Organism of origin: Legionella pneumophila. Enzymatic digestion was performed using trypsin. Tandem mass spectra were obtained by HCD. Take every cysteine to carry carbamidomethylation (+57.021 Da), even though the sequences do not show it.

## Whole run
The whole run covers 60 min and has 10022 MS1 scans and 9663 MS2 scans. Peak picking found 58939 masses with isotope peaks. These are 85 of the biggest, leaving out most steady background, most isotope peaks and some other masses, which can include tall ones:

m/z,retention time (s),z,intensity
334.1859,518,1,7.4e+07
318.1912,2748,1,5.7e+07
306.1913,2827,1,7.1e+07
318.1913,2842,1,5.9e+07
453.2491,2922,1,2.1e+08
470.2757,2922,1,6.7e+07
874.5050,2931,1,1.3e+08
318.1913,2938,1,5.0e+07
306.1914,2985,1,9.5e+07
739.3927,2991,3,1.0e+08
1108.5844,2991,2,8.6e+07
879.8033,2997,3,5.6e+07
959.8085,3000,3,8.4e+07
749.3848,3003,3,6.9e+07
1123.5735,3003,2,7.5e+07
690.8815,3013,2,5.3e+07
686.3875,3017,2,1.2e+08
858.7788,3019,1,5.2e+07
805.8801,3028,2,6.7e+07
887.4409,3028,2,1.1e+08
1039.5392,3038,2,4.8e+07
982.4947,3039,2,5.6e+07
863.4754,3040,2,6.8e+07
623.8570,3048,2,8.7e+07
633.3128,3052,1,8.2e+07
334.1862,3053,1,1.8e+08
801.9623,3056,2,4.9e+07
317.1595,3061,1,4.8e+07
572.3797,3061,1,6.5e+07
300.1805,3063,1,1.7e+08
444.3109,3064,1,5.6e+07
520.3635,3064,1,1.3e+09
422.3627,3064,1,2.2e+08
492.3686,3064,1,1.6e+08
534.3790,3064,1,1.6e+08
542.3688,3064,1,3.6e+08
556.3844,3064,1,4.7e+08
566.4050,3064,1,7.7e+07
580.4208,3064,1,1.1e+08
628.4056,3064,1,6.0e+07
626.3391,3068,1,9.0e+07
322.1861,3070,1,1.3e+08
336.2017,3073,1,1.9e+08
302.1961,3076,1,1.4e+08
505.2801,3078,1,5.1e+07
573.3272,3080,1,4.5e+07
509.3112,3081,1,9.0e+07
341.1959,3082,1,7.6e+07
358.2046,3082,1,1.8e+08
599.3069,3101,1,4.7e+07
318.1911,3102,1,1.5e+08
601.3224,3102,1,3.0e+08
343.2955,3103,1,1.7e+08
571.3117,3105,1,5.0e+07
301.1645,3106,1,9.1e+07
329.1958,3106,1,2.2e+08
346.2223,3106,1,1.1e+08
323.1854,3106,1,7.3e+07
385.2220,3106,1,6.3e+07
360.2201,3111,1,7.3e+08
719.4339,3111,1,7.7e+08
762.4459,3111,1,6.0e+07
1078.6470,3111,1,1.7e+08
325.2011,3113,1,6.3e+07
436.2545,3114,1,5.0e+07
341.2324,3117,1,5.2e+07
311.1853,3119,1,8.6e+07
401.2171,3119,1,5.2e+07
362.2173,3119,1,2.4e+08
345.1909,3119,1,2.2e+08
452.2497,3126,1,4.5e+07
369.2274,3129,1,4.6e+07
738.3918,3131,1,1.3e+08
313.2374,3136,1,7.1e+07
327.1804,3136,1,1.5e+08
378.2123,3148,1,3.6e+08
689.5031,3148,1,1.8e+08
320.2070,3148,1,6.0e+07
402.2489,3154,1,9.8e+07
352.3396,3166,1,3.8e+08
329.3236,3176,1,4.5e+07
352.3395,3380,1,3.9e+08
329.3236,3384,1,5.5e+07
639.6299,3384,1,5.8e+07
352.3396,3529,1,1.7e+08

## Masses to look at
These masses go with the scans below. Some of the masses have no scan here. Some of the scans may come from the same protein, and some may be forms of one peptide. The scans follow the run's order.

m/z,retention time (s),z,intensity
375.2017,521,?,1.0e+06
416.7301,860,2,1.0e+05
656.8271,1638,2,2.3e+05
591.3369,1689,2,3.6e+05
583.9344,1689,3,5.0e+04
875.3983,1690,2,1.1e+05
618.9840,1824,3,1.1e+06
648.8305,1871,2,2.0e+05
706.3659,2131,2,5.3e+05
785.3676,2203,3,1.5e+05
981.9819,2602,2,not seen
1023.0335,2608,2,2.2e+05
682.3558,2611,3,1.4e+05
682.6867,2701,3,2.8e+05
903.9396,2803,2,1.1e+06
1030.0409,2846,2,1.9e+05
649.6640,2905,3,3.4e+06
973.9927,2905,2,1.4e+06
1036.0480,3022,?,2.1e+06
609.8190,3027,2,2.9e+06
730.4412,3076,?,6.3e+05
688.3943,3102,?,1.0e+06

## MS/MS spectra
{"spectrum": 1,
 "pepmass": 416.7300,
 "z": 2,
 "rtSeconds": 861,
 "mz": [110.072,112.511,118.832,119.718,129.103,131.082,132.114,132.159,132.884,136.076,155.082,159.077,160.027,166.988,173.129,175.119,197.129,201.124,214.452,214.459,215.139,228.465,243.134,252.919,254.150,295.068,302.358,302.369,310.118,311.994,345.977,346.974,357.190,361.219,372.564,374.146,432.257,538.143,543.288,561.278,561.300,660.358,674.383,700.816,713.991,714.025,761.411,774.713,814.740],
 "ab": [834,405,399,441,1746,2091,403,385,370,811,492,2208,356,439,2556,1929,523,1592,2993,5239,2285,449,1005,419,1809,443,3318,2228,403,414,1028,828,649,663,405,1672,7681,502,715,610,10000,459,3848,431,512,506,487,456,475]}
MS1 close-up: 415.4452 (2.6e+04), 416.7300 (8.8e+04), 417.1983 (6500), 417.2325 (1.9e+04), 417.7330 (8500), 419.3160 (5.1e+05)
Ions assigned: 175.119 is y1 +R, 361.219 is y3 +SV, 432.257 is y4 +A, 561.300 is y5 +E, 674.383 is y6 +L, 761.411 is y7 +S, 159.077 is b2 +AS, 543.288 is y5-H2O, 254.150 is b3-H2O, 131.082 is a2, 173.129 is internal SL-CO, 201.124 is internal SL, 215.139 is internal LE-CO, 243.134 is internal LE
Rank 1: ASLEASVR (0.99)
Source protein: Enoyl-[acyl-carrier-protein] reductase [NADH] (fabI, Q9RE03)

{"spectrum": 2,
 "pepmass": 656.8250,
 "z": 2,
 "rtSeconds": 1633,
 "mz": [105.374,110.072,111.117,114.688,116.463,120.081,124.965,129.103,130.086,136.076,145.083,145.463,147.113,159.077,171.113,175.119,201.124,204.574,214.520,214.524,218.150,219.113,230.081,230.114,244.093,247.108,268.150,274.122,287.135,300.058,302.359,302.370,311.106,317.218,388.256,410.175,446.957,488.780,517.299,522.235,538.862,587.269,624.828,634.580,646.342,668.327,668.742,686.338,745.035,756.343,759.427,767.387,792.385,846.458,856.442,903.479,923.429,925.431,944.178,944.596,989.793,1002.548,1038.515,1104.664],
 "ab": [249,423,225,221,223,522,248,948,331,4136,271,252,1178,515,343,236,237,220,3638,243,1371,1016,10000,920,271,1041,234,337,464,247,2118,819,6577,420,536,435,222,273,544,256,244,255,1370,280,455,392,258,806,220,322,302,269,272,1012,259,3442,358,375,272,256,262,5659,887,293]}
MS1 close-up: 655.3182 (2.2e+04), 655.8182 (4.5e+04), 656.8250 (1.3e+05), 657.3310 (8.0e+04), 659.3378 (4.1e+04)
Ions assigned: 147.113 is y1 +K, 218.150 is y2 +A, 317.218 is y3 +V, 388.256 is y4 +A, 517.299 is y5 +E, 646.342 is y6 +E, 759.427 is y7 +I, 846.458 is y8 +S, 903.479 is y9 +G, 1002.548 is y10 +V, 311.106 is b2 +YM[Oxidation], 410.175 is b3 +V, 129.103 is y1-H2O, 130.086 is y1-NH3, 201.124 is y2-NH3, 247.108 is b2-CH4SO, 624.828 is prec-CH4SO 2+, 171.113 is internal AV, 136.076 is immonium Y
Rank 1: YM[Oxidation]VGSIEEAVAK (0.99)
Source protein: ATP synthase subunit beta (atpD, Q5ZRA1)

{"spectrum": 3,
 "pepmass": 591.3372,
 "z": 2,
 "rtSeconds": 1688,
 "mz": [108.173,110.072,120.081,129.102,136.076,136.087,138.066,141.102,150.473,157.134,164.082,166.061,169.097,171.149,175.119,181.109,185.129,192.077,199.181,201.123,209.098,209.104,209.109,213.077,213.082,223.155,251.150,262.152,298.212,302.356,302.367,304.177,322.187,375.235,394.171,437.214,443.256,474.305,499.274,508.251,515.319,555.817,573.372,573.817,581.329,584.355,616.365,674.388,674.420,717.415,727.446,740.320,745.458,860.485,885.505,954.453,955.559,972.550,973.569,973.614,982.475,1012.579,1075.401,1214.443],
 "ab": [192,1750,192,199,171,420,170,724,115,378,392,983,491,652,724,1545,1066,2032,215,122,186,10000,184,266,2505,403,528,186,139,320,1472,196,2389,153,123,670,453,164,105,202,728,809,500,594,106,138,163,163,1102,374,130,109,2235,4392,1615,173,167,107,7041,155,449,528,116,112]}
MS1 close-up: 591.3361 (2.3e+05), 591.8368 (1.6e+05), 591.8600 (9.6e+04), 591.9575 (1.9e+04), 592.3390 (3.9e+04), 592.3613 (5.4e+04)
Ions assigned: 175.119 is y1 +R, 262.152 is y2 +S, 375.235 is y3 +L, 474.305 is y4 +V, 573.372 is y5 +V, 674.420 is y6 +T, 745.458 is y7 +A, 860.485 is y8 +D, 973.569 is y9 +L, 555.817 is y10 2+ +H, 209.104 is b2 +AH, 322.187 is b3 +L, 437.214 is b4 +D, 508.251 is b5 +A, 727.446 is y7-H2O, 955.559 is y9-H2O, 304.177 is b3-H2O, 181.109 is a2, 201.123 is internal TV, 223.155 is internal HL-CO, 251.150 is internal HL, 110.072 is immonium H
Rank 1: AHLDATVVLSR (0.99)
Source protein: ATP synthase subunit beta (atpD, Q5ZRA1)

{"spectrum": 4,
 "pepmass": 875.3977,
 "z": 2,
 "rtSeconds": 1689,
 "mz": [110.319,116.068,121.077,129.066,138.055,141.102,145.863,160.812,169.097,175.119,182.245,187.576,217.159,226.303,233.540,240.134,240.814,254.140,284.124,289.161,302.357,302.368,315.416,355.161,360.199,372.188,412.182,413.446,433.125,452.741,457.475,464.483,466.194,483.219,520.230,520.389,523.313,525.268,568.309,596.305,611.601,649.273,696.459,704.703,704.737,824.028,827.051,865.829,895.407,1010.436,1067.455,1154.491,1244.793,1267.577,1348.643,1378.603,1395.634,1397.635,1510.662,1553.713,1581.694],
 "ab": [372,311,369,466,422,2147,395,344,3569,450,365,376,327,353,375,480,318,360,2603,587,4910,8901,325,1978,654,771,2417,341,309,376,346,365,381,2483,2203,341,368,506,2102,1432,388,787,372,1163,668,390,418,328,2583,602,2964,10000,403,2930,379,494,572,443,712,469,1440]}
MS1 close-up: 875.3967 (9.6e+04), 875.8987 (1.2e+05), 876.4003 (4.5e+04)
Ions assigned: 175.119 is y1 +R, 289.161 is y2 +N, 360.199 is y3 +A, 520.230 is y4 +C, 649.273 is y5 +E, 895.407 is y7 +FV, 1010.436 is y8 +D, 1067.455 is y9 +G, 1154.491 is y10 +S, 1267.577 is y11 +I, 1395.634 is y12 +Q, 1510.662 is y13 +D, 1581.694 is y14 +A, 169.097 is b2 +AP, 240.134 is b3 +A, 355.161 is b4 +D, 483.219 is b5 +Q, 596.305 is b6 +I, 1378.603 is y12-NH3, 466.194 is b5-NH3, 141.102 is a2, 568.309 is a6, 284.124 is internal PAD, 412.182 is internal PADQ, 525.268 is internal PADQI
Rank 1: APADQISGDFVECANR (0.99)
Source protein: Enoyl-[acyl-carrier-protein] reductase [NADH] (fabI, Q9RE03)

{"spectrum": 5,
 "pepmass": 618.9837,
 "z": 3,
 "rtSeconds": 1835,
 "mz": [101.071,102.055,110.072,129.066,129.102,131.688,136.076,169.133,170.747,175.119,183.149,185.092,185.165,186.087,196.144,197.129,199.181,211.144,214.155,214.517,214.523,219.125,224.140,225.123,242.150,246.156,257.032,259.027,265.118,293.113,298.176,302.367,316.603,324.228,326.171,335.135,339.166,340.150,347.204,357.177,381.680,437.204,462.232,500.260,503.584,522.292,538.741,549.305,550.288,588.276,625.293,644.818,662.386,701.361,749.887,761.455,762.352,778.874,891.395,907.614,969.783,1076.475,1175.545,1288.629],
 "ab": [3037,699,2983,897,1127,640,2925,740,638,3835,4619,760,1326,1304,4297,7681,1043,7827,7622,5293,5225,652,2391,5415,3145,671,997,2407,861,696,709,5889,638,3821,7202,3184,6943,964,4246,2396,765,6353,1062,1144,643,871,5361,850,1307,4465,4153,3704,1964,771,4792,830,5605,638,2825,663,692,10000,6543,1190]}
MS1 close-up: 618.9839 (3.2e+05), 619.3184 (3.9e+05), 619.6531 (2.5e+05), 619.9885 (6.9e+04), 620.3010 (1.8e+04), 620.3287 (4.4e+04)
Ions assigned: 175.119 is y1 +R, 246.156 is y2 +A, 347.204 is y3 +T, 462.232 is y4 +D, 625.293 is y5 +Y, 762.352 is y6 +H, 381.680 is y6 2+, 891.395 is y7 +E, 1076.475 is y9 +GQ, 538.741 is y9 2+, 1175.545 is y10 +V, 588.276 is y10 2+, 1288.629 is y11 +I, 644.818 is y11 2+, 701.361 is y12 2+ +L, 749.887 is y13 2+ +P, 500.260 is y13 3+, 242.150 is b2 +QL, 357.177 is b3 +D, 224.140 is b2-H2O, 225.123 is b2-NH3, 339.166 is b3-H2O, 340.150 is b3-NH3, 437.204 is b4-NH3, 549.305 is b5-H2O, 550.288 is b5-NH3, 662.386 is b6-H2O, 761.455 is b7-H2O, 101.071 is a1, 214.155 is a2, 183.149 is internal PL-CO, 186.087 is internal GQ, 211.144 is internal PL, 324.228 is internal PLI, 326.171 is internal LDP, 102.055 is immonium E, 110.072 is immonium H, 136.076 is immonium Y
Rank 1: QLDPLIVGQEHYDTAR (0.99)
Source protein: ATP synthase subunit beta (atpD, Q5ZRA1)

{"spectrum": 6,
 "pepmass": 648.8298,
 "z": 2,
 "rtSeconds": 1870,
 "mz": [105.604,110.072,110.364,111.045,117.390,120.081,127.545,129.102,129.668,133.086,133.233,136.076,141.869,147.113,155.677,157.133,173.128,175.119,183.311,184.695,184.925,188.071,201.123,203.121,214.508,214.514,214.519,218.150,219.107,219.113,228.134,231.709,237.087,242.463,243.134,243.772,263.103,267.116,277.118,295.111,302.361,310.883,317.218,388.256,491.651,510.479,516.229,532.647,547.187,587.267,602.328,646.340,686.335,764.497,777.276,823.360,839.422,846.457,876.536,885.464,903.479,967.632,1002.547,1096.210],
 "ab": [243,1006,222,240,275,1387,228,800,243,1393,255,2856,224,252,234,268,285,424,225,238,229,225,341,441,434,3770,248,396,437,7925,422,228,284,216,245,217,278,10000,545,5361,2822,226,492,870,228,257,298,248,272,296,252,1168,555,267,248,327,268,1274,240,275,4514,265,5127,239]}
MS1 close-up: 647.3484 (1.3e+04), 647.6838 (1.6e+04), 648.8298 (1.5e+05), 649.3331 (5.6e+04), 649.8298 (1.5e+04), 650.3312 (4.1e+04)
Compared with scan 2, this peptide measures about 15.99 Da lighter. Shared peaks include that scan's y1, y2, y3, y4, y6, y8, y9 and y10. Shifted by that mass: scan 2's b2 to 295.111.
Ions assigned: 147.113 is y1 +K, 218.150 is y2 +A, 317.218 is y3 +V, 388.256 is y4 +A, 646.340 is y6 +EE, 846.457 is y8 +SI, 903.479 is y9 +G, 1002.547 is y10 +V, 295.111 is b2 +YM, 129.102 is y1-H2O, 201.123 is y2-NH3, 885.464 is y9-H2O, 267.116 is a2, 243.134 is internal IE, 136.076 is immonium Y
Rank 1: YMVGSIEEAVAK (0.99)
Source protein: ATP synthase subunit beta (atpD, Q5ZRA1)

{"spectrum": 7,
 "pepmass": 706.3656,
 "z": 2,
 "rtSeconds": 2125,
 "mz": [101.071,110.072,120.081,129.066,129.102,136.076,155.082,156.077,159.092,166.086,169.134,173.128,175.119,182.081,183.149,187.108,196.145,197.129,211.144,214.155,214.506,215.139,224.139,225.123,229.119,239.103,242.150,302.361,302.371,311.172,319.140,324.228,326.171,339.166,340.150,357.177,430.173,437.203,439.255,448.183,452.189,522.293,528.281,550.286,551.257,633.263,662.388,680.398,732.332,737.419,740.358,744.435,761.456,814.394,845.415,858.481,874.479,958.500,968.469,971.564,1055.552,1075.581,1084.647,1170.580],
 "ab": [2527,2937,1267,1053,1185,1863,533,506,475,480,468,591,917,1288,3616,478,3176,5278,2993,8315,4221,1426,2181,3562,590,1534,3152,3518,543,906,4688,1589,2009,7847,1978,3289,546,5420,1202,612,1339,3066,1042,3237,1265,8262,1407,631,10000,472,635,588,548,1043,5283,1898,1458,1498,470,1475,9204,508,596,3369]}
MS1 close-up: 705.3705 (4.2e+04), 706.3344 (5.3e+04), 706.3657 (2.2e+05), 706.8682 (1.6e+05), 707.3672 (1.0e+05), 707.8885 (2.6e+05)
Against scan 5, this peptide measures about 443.21 Da lighter. Recurring here: scan 5's b2 and b3. Moved by the same mass: that scan's y5 to 182.081 (y1 here), y6 to 319.140 (y2 here), y7 to 448.183 (y3 here), y9 to 633.263 (y5 here), y10 to 732.332 (y6 here).
Ions assigned: 182.081 is y1 +Y, 319.140 is y2 +H, 448.183 is y3 +E, 633.263 is y5 +GQ, 732.332 is y6 +V, 845.415 is y7 +I, 958.500 is y8 +L, 1055.552 is y9 +P, 528.281 is y9 2+, 1170.580 is y10 +D, 242.150 is b2 +QL, 357.177 is b3 +D, 680.398 is b6 +PLI, 430.173 is y3-H2O, 224.139 is b2-H2O, 225.123 is b2-NH3, 339.166 is b3-H2O, 340.150 is b3-NH3, 437.203 is b4-NH3, 550.286 is b5-NH3, 662.388 is b6-H2O, 761.456 is b7-H2O, 1075.581 is b10-H2O, 101.071 is a1, 214.155 is a2, 183.149 is internal PL-CO, 211.144 is internal PL, 229.119 is internal LD, 324.228 is internal PLI, 326.171 is internal LDP, 439.255 is internal LDPL, 452.189 is internal GQEH, 110.072 is immonium H, 136.076 is immonium Y
Rank 1: QLDPLIVGQEHY (0.99)
Source protein: ATP synthase subunit beta (atpD, Q5ZRA1)

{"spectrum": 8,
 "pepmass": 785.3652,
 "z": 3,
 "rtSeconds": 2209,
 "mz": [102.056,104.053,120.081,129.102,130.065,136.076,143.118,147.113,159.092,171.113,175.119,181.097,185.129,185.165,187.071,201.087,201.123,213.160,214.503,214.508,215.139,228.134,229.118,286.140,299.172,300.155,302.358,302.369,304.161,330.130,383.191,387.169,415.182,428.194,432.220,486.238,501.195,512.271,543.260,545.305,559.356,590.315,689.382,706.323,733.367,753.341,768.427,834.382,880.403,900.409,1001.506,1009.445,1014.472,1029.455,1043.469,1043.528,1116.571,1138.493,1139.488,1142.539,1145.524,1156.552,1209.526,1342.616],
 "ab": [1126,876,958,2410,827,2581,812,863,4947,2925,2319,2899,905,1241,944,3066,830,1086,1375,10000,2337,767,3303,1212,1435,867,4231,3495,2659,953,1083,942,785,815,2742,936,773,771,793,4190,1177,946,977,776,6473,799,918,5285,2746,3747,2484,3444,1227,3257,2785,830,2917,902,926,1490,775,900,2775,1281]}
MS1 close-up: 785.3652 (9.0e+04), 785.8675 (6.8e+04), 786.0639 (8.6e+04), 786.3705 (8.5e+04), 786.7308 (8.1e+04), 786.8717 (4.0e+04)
Ions assigned: 175.119 is y1 +R, 304.161 is y2 +E, 432.220 is y3 +Q, 545.305 is y4 +L, 733.367 is y6 +GM, 880.403 is y7 +M[Oxidation], 1009.445 is y8 +E, 1138.493 is y9 +E, 1209.526 is y10 +A, 387.169 is b4, 486.238 is b5 +V, 543.260 is b6 +G, 706.323 is b7 +Y, 834.382 is b8 +Q, 1145.524 is y10-CH4SO, 1014.472 is b10-H2O, 228.134 is internal AVG, 330.130 is internal AEE, 512.271 is internal PTLAE, 102.056 is immonium E, 104.053 is immonium M, 136.076 is immonium Y, 1139.488 is y9 iso1
Rank 1: MPSAVGYQPTLAEEM[Oxidation]GMLQER (0.99)
Source protein: ATP synthase subunit beta (atpD, Q5ZRA1)

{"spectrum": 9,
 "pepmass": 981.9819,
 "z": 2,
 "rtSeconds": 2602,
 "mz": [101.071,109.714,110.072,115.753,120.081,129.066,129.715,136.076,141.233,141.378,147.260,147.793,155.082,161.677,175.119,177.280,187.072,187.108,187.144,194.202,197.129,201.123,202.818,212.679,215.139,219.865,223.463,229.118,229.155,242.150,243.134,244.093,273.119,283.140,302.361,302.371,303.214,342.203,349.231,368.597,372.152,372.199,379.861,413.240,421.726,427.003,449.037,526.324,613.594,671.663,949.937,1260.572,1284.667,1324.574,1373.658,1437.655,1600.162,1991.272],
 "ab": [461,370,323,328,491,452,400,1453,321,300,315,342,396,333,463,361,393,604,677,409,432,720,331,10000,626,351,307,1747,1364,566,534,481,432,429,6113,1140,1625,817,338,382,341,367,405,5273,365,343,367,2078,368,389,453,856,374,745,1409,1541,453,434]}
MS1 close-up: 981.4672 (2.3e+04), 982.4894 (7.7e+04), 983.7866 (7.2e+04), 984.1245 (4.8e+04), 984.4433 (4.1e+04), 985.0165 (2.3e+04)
Ions assigned: 175.119 is y1 +R, 303.214 is y2 +K, 1324.574 is y11, 1437.655 is y12 +L, 229.118 is b2 +DI, 342.203 is b3 +I, 413.240 is b4 +A, 526.324 is b5 +I, 1260.572 is y11-CH4SO, 1373.658 is y12-CH4SO, 201.123 is a2
Rank 1: DIIAILGM[Oxidation]DELSEEDKR (0.90)
Source protein: ATP synthase subunit beta (atpD, Q5ZRA1)

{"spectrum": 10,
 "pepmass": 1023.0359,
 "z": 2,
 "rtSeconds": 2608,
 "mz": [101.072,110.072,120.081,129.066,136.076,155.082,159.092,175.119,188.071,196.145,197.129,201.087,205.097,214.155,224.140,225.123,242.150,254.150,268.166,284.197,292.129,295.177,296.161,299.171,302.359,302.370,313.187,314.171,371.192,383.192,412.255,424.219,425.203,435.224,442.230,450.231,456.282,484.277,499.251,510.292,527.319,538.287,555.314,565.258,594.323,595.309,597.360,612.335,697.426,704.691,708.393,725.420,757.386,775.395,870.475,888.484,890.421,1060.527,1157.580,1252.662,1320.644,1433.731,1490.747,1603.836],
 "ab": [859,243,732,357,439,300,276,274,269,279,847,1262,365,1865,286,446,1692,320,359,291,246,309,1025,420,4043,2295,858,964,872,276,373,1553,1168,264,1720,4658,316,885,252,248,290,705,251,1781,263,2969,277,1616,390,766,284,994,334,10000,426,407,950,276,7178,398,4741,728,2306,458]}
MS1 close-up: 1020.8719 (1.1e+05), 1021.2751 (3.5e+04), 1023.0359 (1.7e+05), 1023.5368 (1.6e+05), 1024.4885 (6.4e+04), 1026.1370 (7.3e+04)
Ions assigned: 175.119 is y1 +R, 450.231 is y4 +STS, 565.258 is y5 +D, 775.395 is y7 +PL, 890.421 is y8 +D, 1060.527 is y10 +AV, 1157.580 is y11 +P, 1320.644 is y12 +Y, 1433.731 is y13 +I, 1490.747 is y14 +G, 1603.836 is y15 +L, 242.150 is b2 +QI, 313.187 is b3 +A, 442.230 is b4 +E, 555.314 is b5 +L, 612.335 is b6 +G, 725.420 is b7 +I, 888.484 is b8 +Y, 757.386 is y7-H2O, 224.140 is b2-H2O, 225.123 is b2-NH3, 295.177 is b3-H2O, 296.161 is b3-NH3, 424.219 is b4-H2O, 425.203 is b4-NH3, 538.287 is b5-NH3, 594.323 is b6-H2O, 595.309 is b6-NH3, 708.393 is b7-NH3, 870.475 is b8-H2O, 1252.662 is b12-H2O, 101.072 is a1, 214.155 is a2, 527.319 is a5, 697.426 is a7, 201.087 is internal AE, 268.166 is internal PAV, 284.197 is internal LGI, 314.171 is internal IAE, 371.192 is internal AELG, 383.192 is internal PAVD, 136.076 is immonium Y
Rank 1: QIAELGIYPAVDPLDSTSR (0.99)
Source protein: ATP synthase subunit beta (atpD, Q5ZRA1)

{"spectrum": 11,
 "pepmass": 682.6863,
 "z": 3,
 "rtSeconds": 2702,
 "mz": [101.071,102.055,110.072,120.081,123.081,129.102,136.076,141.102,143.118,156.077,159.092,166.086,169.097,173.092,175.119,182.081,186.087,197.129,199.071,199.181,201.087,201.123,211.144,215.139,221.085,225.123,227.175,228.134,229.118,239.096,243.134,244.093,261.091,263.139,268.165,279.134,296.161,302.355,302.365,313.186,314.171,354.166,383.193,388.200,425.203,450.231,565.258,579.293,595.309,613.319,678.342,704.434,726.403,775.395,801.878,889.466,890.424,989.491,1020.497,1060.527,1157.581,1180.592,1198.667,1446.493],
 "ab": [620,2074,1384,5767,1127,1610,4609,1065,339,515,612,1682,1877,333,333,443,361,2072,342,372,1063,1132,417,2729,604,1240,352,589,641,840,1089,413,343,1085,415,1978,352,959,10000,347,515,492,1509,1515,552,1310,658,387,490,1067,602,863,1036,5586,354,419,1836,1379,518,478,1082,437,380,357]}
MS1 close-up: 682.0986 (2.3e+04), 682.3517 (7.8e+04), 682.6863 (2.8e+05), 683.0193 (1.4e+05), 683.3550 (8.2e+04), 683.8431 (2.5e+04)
Against scan 10, this peptide measures about 0.98 Da heavier. The peaks in common include scan 10's y1, y4, y5, y7, y8, y10 and y11. Shifted by that mass: scan 10's b2 to 243.134, b3 to 314.171, b6 to 613.319, b7 to 726.403, b8 to 889.466.
Ions assigned: 175.119 is y1 +R, 450.231 is y4 +STS, 565.258 is y5 +D, 678.342 is y6 +L, 775.395 is y7 +P, 388.200 is y7 2+, 890.424 is y8 +D, 989.491 is y9 +V, 1060.527 is y10 +A, 1157.581 is y11 +P, 579.293 is y11 2+, 243.134 is b2 +Q[Deamidated]I, 314.171 is b3 +A, 613.319 is b6 +ELG, 726.403 is b7 +I, 889.466 is b8 +Y, 225.123 is b2-H2O, 296.161 is b3-H2O, 425.203 is b4-H2O, 595.309 is b6-H2O, 102.055 is a1, 215.139 is a2, 141.102 is internal PA-CO, 169.097 is internal PA, 173.092 is internal AE-CO, 201.087 is internal AE, 201.123 is internal LD-CO, 211.144 is internal PL, 229.118 is internal LD, 268.165 is internal PAV, 383.193 is internal PAVD, 136.076 is immonium Y
Rank 1: Q[Deamidated]IAELGIYPAVDPLDSTSR (0.99)
Source protein: ATP synthase subunit beta (atpD, Q5ZRA1)

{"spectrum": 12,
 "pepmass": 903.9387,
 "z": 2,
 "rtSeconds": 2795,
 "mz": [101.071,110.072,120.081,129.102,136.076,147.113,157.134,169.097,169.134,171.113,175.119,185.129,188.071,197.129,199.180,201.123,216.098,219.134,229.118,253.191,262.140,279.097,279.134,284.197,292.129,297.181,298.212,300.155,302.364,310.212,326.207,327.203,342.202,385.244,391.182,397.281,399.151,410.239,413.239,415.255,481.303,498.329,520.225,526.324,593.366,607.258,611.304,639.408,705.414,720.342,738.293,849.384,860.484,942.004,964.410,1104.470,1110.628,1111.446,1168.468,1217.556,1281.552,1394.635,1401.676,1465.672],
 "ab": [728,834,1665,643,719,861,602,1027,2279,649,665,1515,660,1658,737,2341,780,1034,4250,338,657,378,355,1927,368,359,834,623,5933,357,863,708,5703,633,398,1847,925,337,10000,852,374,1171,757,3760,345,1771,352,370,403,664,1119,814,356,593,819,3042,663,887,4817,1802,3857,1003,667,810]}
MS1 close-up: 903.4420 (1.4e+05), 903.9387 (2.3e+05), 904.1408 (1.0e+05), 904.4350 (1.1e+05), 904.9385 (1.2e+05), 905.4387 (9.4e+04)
Compared with scan 9, the neutral mass is about 156.09 Da lighter. Shared peaks include scan 9's b2, b3, b4 and b5. Moved by the same mass: that scan's y11 to 1168.468 (y10 here), y12 to 1281.552 (y11 here).
Ions assigned: 147.113 is y1 +K, 262.140 is y2 +D, 391.182 is y3 +E, 520.225 is y4 +E, 607.258 is y5 +S, 720.342 is y6 +L, 849.384 is y7 +E, 964.410 is y8 +D, 1111.446 is y9 +M[Oxidation], 1168.468 is y10 +G, 1281.552 is y11 +L, 1394.635 is y12 +I, 1465.672 is y13 +A, 229.118 is b2 +DI, 342.202 is b3 +I, 413.239 is b4 +A, 526.324 is b5 +I, 639.408 is b6 +L, 129.102 is y1-H2O, 1104.470 is y10-CH4SO, 1217.556 is y11-CH4SO, 1401.676 is y13-CH4SO, 201.123 is a2, 385.244 is a4, 498.329 is a5, 157.134 is internal IA-CO, 171.113 is internal LG, 185.129 is internal IA, 284.197 is internal ILG, 298.212 is internal IIA
Rank 1: DIIAILGM[Oxidation]DELSEEDK (0.99)
Source protein: ATP synthase subunit beta (atpD, Q5ZRA1)

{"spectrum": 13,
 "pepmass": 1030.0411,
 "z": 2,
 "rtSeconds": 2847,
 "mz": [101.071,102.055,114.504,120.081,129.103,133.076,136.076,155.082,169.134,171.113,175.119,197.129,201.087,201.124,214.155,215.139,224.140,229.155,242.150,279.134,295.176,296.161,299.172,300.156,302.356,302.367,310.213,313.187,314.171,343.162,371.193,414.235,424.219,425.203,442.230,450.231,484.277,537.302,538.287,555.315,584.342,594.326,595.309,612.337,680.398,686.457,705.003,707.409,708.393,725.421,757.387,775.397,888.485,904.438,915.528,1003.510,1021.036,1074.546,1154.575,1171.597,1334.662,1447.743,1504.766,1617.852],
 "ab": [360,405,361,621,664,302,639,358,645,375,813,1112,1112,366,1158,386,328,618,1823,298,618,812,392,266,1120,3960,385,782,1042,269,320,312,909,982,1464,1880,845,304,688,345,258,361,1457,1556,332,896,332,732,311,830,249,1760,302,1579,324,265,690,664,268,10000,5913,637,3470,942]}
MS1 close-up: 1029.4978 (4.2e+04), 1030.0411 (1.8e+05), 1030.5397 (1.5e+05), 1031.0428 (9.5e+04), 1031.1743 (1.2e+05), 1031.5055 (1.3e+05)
Ions assigned: no ion series assigned
Rank 1: unassigned

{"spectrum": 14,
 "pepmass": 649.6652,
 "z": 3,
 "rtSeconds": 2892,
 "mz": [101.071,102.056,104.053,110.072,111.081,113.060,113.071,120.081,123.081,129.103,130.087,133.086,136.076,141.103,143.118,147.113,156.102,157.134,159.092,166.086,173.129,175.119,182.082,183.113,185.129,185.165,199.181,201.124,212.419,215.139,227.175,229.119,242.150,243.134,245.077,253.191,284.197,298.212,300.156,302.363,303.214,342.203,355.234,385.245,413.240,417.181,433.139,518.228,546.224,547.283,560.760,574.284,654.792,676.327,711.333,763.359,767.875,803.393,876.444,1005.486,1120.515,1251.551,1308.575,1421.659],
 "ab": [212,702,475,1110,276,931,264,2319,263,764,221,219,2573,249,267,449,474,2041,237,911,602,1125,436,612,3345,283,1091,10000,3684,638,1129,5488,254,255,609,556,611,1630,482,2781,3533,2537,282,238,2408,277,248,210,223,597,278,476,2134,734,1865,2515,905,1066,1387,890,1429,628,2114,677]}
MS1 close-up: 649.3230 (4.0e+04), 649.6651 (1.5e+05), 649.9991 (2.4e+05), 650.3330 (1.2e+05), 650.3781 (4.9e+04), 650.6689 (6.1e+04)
Against scan 9, the neutral mass is about 15.98 Da lighter. The peaks in common include scan 9's b2, b3, b4, y1 and y2. Moved by the same mass: that scan's y11 to 1308.575, y12 to 1421.659.
Ions assigned: 175.119 is y1 +R, 303.214 is y2 +K, 547.283 is y4 +ED, 676.327 is y5 +E, 763.359 is y6 +S, 876.444 is y7 +L, 1005.486 is y8 +E, 1120.515 is y9 +D, 560.760 is y9 2+, 1251.551 is y10 +M, 1308.575 is y11 +G, 654.792 is y11 2+, 1421.659 is y12 +L, 711.333 is y12 2+, 767.875 is y13 2+ +I, 803.393 is y14 2+ +A, 229.119 is b2 +DI, 342.203 is b3 +I, 413.240 is b4 +A, 201.124 is a2, 385.245 is a4, 157.134 is internal IA-CO, 185.129 is internal IA, 199.181 is internal II-CO, 215.139 is internal EL-CO, 227.175 is internal II, 243.134 is internal EL, 245.077 is internal DE, 284.197 is internal ILG, 298.212 is internal IIA, 355.234 is internal AILG, 417.181 is internal LGMD, 433.139 is internal GMDE, 102.056 is immonium E, 104.053 is immonium M
Rank 1: DIIAILGMDELSEEDKR (0.99)
Source protein: ATP synthase subunit beta (atpD, Q5ZRA1)

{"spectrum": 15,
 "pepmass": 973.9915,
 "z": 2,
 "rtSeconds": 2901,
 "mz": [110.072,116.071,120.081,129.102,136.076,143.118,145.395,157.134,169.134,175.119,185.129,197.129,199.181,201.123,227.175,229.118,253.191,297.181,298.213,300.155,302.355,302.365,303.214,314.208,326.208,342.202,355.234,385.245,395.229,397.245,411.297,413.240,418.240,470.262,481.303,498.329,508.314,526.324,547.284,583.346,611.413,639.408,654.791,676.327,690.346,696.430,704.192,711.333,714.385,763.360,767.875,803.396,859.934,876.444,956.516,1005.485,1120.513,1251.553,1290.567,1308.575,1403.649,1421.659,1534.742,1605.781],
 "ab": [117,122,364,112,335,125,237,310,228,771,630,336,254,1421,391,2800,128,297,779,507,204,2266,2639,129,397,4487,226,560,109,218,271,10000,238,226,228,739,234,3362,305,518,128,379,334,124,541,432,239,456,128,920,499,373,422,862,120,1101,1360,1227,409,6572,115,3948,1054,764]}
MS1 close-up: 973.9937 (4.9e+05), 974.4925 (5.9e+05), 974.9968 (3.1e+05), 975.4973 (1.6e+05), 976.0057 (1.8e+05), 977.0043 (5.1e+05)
The same neutral mass as scan 14, in a different charge state and at about the same time. Recurring here: scan 14's y9, y10, y11, y11 2+, y12, y12 2+, y13 2+ and y14 2+.
Ions assigned: 175.119 is y1 +R, 303.214 is y2 +K, 418.240 is y3 +D, 547.284 is y4 +E, 676.327 is y5 +E, 763.360 is y6 +S, 876.444 is y7 +L, 1005.485 is y8 +E, 1120.513 is y9 +D, 1251.553 is y10 +M, 1308.575 is y11 +G, 654.791 is y11 2+, 1421.659 is y12 +L, 711.333 is y12 2+, 1534.742 is y13 +I, 767.875 is y13 2+, 1605.781 is y14 +A, 803.396 is y14 2+, 859.934 is y15 2+ +I, 229.118 is b2 +DI, 342.202 is b3 +I, 413.240 is b4 +A, 526.324 is b5 +I, 639.408 is b6 +L, 696.430 is b7 +G, 1290.567 is y11-H2O, 1403.649 is y12-H2O, 395.229 is b4-H2O, 508.314 is b5-H2O, 201.123 is a2, 314.208 is a3, 385.245 is a4, 498.329 is a5, 611.413 is a6, 157.134 is internal IA-CO, 185.129 is internal IA, 199.181 is internal II-CO, 227.175 is internal II, 298.213 is internal IIA, 355.234 is internal AILG, 411.297 is internal IIAI
Rank 1: DIIAILGMDELSEEDKR (0.99)
Source protein: ATP synthase subunit beta (atpD, Q5ZRA1)

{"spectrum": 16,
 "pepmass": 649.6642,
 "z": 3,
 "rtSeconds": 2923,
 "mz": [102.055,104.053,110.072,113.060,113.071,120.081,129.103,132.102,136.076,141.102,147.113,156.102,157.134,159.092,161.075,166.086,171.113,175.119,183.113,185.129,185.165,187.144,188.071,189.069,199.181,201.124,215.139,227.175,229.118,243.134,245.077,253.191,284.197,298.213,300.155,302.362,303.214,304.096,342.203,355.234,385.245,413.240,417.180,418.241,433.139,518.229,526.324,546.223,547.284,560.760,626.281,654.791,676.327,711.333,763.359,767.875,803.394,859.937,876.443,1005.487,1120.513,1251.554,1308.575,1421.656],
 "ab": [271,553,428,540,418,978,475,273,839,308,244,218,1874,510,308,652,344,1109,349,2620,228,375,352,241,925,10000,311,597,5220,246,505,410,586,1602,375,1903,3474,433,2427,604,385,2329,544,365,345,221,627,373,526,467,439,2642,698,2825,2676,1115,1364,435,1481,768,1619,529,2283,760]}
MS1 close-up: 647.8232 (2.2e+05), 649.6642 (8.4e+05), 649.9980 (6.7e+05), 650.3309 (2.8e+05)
The same neutral mass as scan 15, in a different charge state and at about the same time. Shared peaks include that scan's y10, y11, y11 2+, y12, y12 2+, y13 2+, y14 2+ and y15 2+.
Ions assigned: 175.119 is y1 +R, 303.214 is y2 +K, 418.241 is y3 +D, 547.284 is y4 +E, 676.327 is y5 +E, 763.359 is y6 +S, 876.443 is y7 +L, 1005.487 is y8 +E, 1120.513 is y9 +D, 560.760 is y9 2+, 1251.554 is y10 +M, 626.281 is y10 2+, 1308.575 is y11 +G, 654.791 is y11 2+, 1421.656 is y12 +L, 711.333 is y12 2+, 767.875 is y13 2+ +I, 803.394 is y14 2+ +A, 859.937 is y15 2+ +I, 229.118 is b2 +DI, 342.203 is b3 +I, 413.240 is b4 +A, 526.324 is b5 +I, 201.124 is a2, 385.245 is a4, 157.134 is internal IA-CO, 161.075 is internal GM-CO, 171.113 is internal LG, 185.129 is internal IA, 189.069 is internal GM, 199.181 is internal II-CO, 215.139 is internal EL-CO, 227.175 is internal II, 243.134 is internal EL, 245.077 is internal DE, 284.197 is internal ILG, 298.213 is internal IIA, 304.096 is internal GMD, 355.234 is internal AILG, 417.180 is internal LGMD, 433.139 is internal GMDE, 102.055 is immonium E, 104.053 is immonium M
Rank 1: DIIAILGMDELSEEDKR (0.99)
Source protein: ATP synthase subunit beta (atpD, Q5ZRA1)

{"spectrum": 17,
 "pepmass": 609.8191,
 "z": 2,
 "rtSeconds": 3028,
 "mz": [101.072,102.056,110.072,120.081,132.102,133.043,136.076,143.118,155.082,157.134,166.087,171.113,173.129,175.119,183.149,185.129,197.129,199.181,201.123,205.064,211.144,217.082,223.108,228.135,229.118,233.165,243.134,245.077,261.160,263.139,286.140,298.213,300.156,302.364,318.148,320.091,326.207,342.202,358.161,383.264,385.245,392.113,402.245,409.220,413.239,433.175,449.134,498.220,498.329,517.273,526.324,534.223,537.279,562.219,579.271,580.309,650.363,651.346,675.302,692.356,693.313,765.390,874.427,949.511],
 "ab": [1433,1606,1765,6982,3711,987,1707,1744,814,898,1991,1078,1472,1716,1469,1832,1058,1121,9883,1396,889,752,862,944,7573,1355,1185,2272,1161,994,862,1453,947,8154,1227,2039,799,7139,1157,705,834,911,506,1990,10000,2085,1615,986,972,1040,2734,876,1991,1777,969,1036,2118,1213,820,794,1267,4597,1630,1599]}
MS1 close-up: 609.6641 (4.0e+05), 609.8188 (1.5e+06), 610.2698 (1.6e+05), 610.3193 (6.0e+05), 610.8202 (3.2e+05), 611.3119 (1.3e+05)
Compared with scan 12, this peptide measures about 588.24 Da lighter. Shared peaks include scan 12's b2, b3, b4 and b5. Moved by the same mass: scan 12's y6 to 132.102 (y1 here), y11 to 693.313 (y6 here).
Ions assigned: 132.102 is y1 +L, 693.313 is y6, 229.118 is b2 +DI, 342.202 is b3 +I, 413.239 is b4 +A, 526.324 is b5 +I, 243.134 is y2-H2O, 358.161 is y3-H2O, 562.219 is y5-H2O, 675.302 is y6-H2O, 201.123 is a2, 385.245 is a4, 498.329 is a5, 298.213 is internal IIA, 318.148 is internal LGM[Oxidation], 320.091 is internal GM[Oxidation]D, 392.113 is internal M[Oxidation]DE, 433.175 is internal LGM[Oxidation]D, 449.134 is internal GM[Oxidation]DE, 102.056 is immonium E
Rank 1: DIIAILGM[Oxidation]DEL (0.99)
Source protein: ATP synthase subunit beta (atpD, Q5ZRA1)

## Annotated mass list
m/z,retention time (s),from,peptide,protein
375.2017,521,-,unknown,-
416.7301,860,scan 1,ASLEASVR,fabI
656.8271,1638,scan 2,YM[Oxidation]VGSIEEAVAK,atpD
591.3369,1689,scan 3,AHLDATVVLSR,atpD
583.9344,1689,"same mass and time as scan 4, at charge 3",APADQISGDFVECANR,fabI
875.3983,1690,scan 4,APADQISGDFVECANR,fabI
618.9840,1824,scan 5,QLDPLIVGQEHYDTAR,atpD
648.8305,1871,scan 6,YMVGSIEEAVAK,atpD
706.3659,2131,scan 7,QLDPLIVGQEHY,atpD
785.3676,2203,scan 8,MPSAVGYQPTLAEEM[Oxidation]GMLQER,atpD
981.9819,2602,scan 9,DIIAILGM[Oxidation]DELSEEDKR,atpD
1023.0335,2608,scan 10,QIAELGIYPAVDPLDSTSR,atpD
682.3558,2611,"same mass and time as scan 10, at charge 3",QIAELGIYPAVDPLDSTSR,atpD
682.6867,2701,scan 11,Q[Deamidated]IAELGIYPAVDPLDSTSR,atpD
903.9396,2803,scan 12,DIIAILGM[Oxidation]DELSEEDK,atpD
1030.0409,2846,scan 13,unknown,-
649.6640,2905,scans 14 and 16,DIIAILGMDELSEEDKR,atpD
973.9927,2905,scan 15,DIIAILGMDELSEEDKR,atpD
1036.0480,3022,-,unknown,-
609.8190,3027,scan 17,DIIAILGM[Oxidation]DEL,atpD
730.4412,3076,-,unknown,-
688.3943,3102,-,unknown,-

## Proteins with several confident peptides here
- Scans 1 and 4: 2 peptides of Enoyl-[acyl-carrier-protein] reductase [NADH] (fabI, Q9RE03). These scans cover residues 101-116 and 171-178 of its 268 residues.
- Scans 2, 3, 5, 6, 7, 8, 9, 10, 11, 12, 14, 15, 16 and 17: 9 peptides of ATP synthase subunit beta (atpD, Q5ZRA1). These scans cover residues 260-280, 312-357, 371-387 and 443-454 of its 458 residues.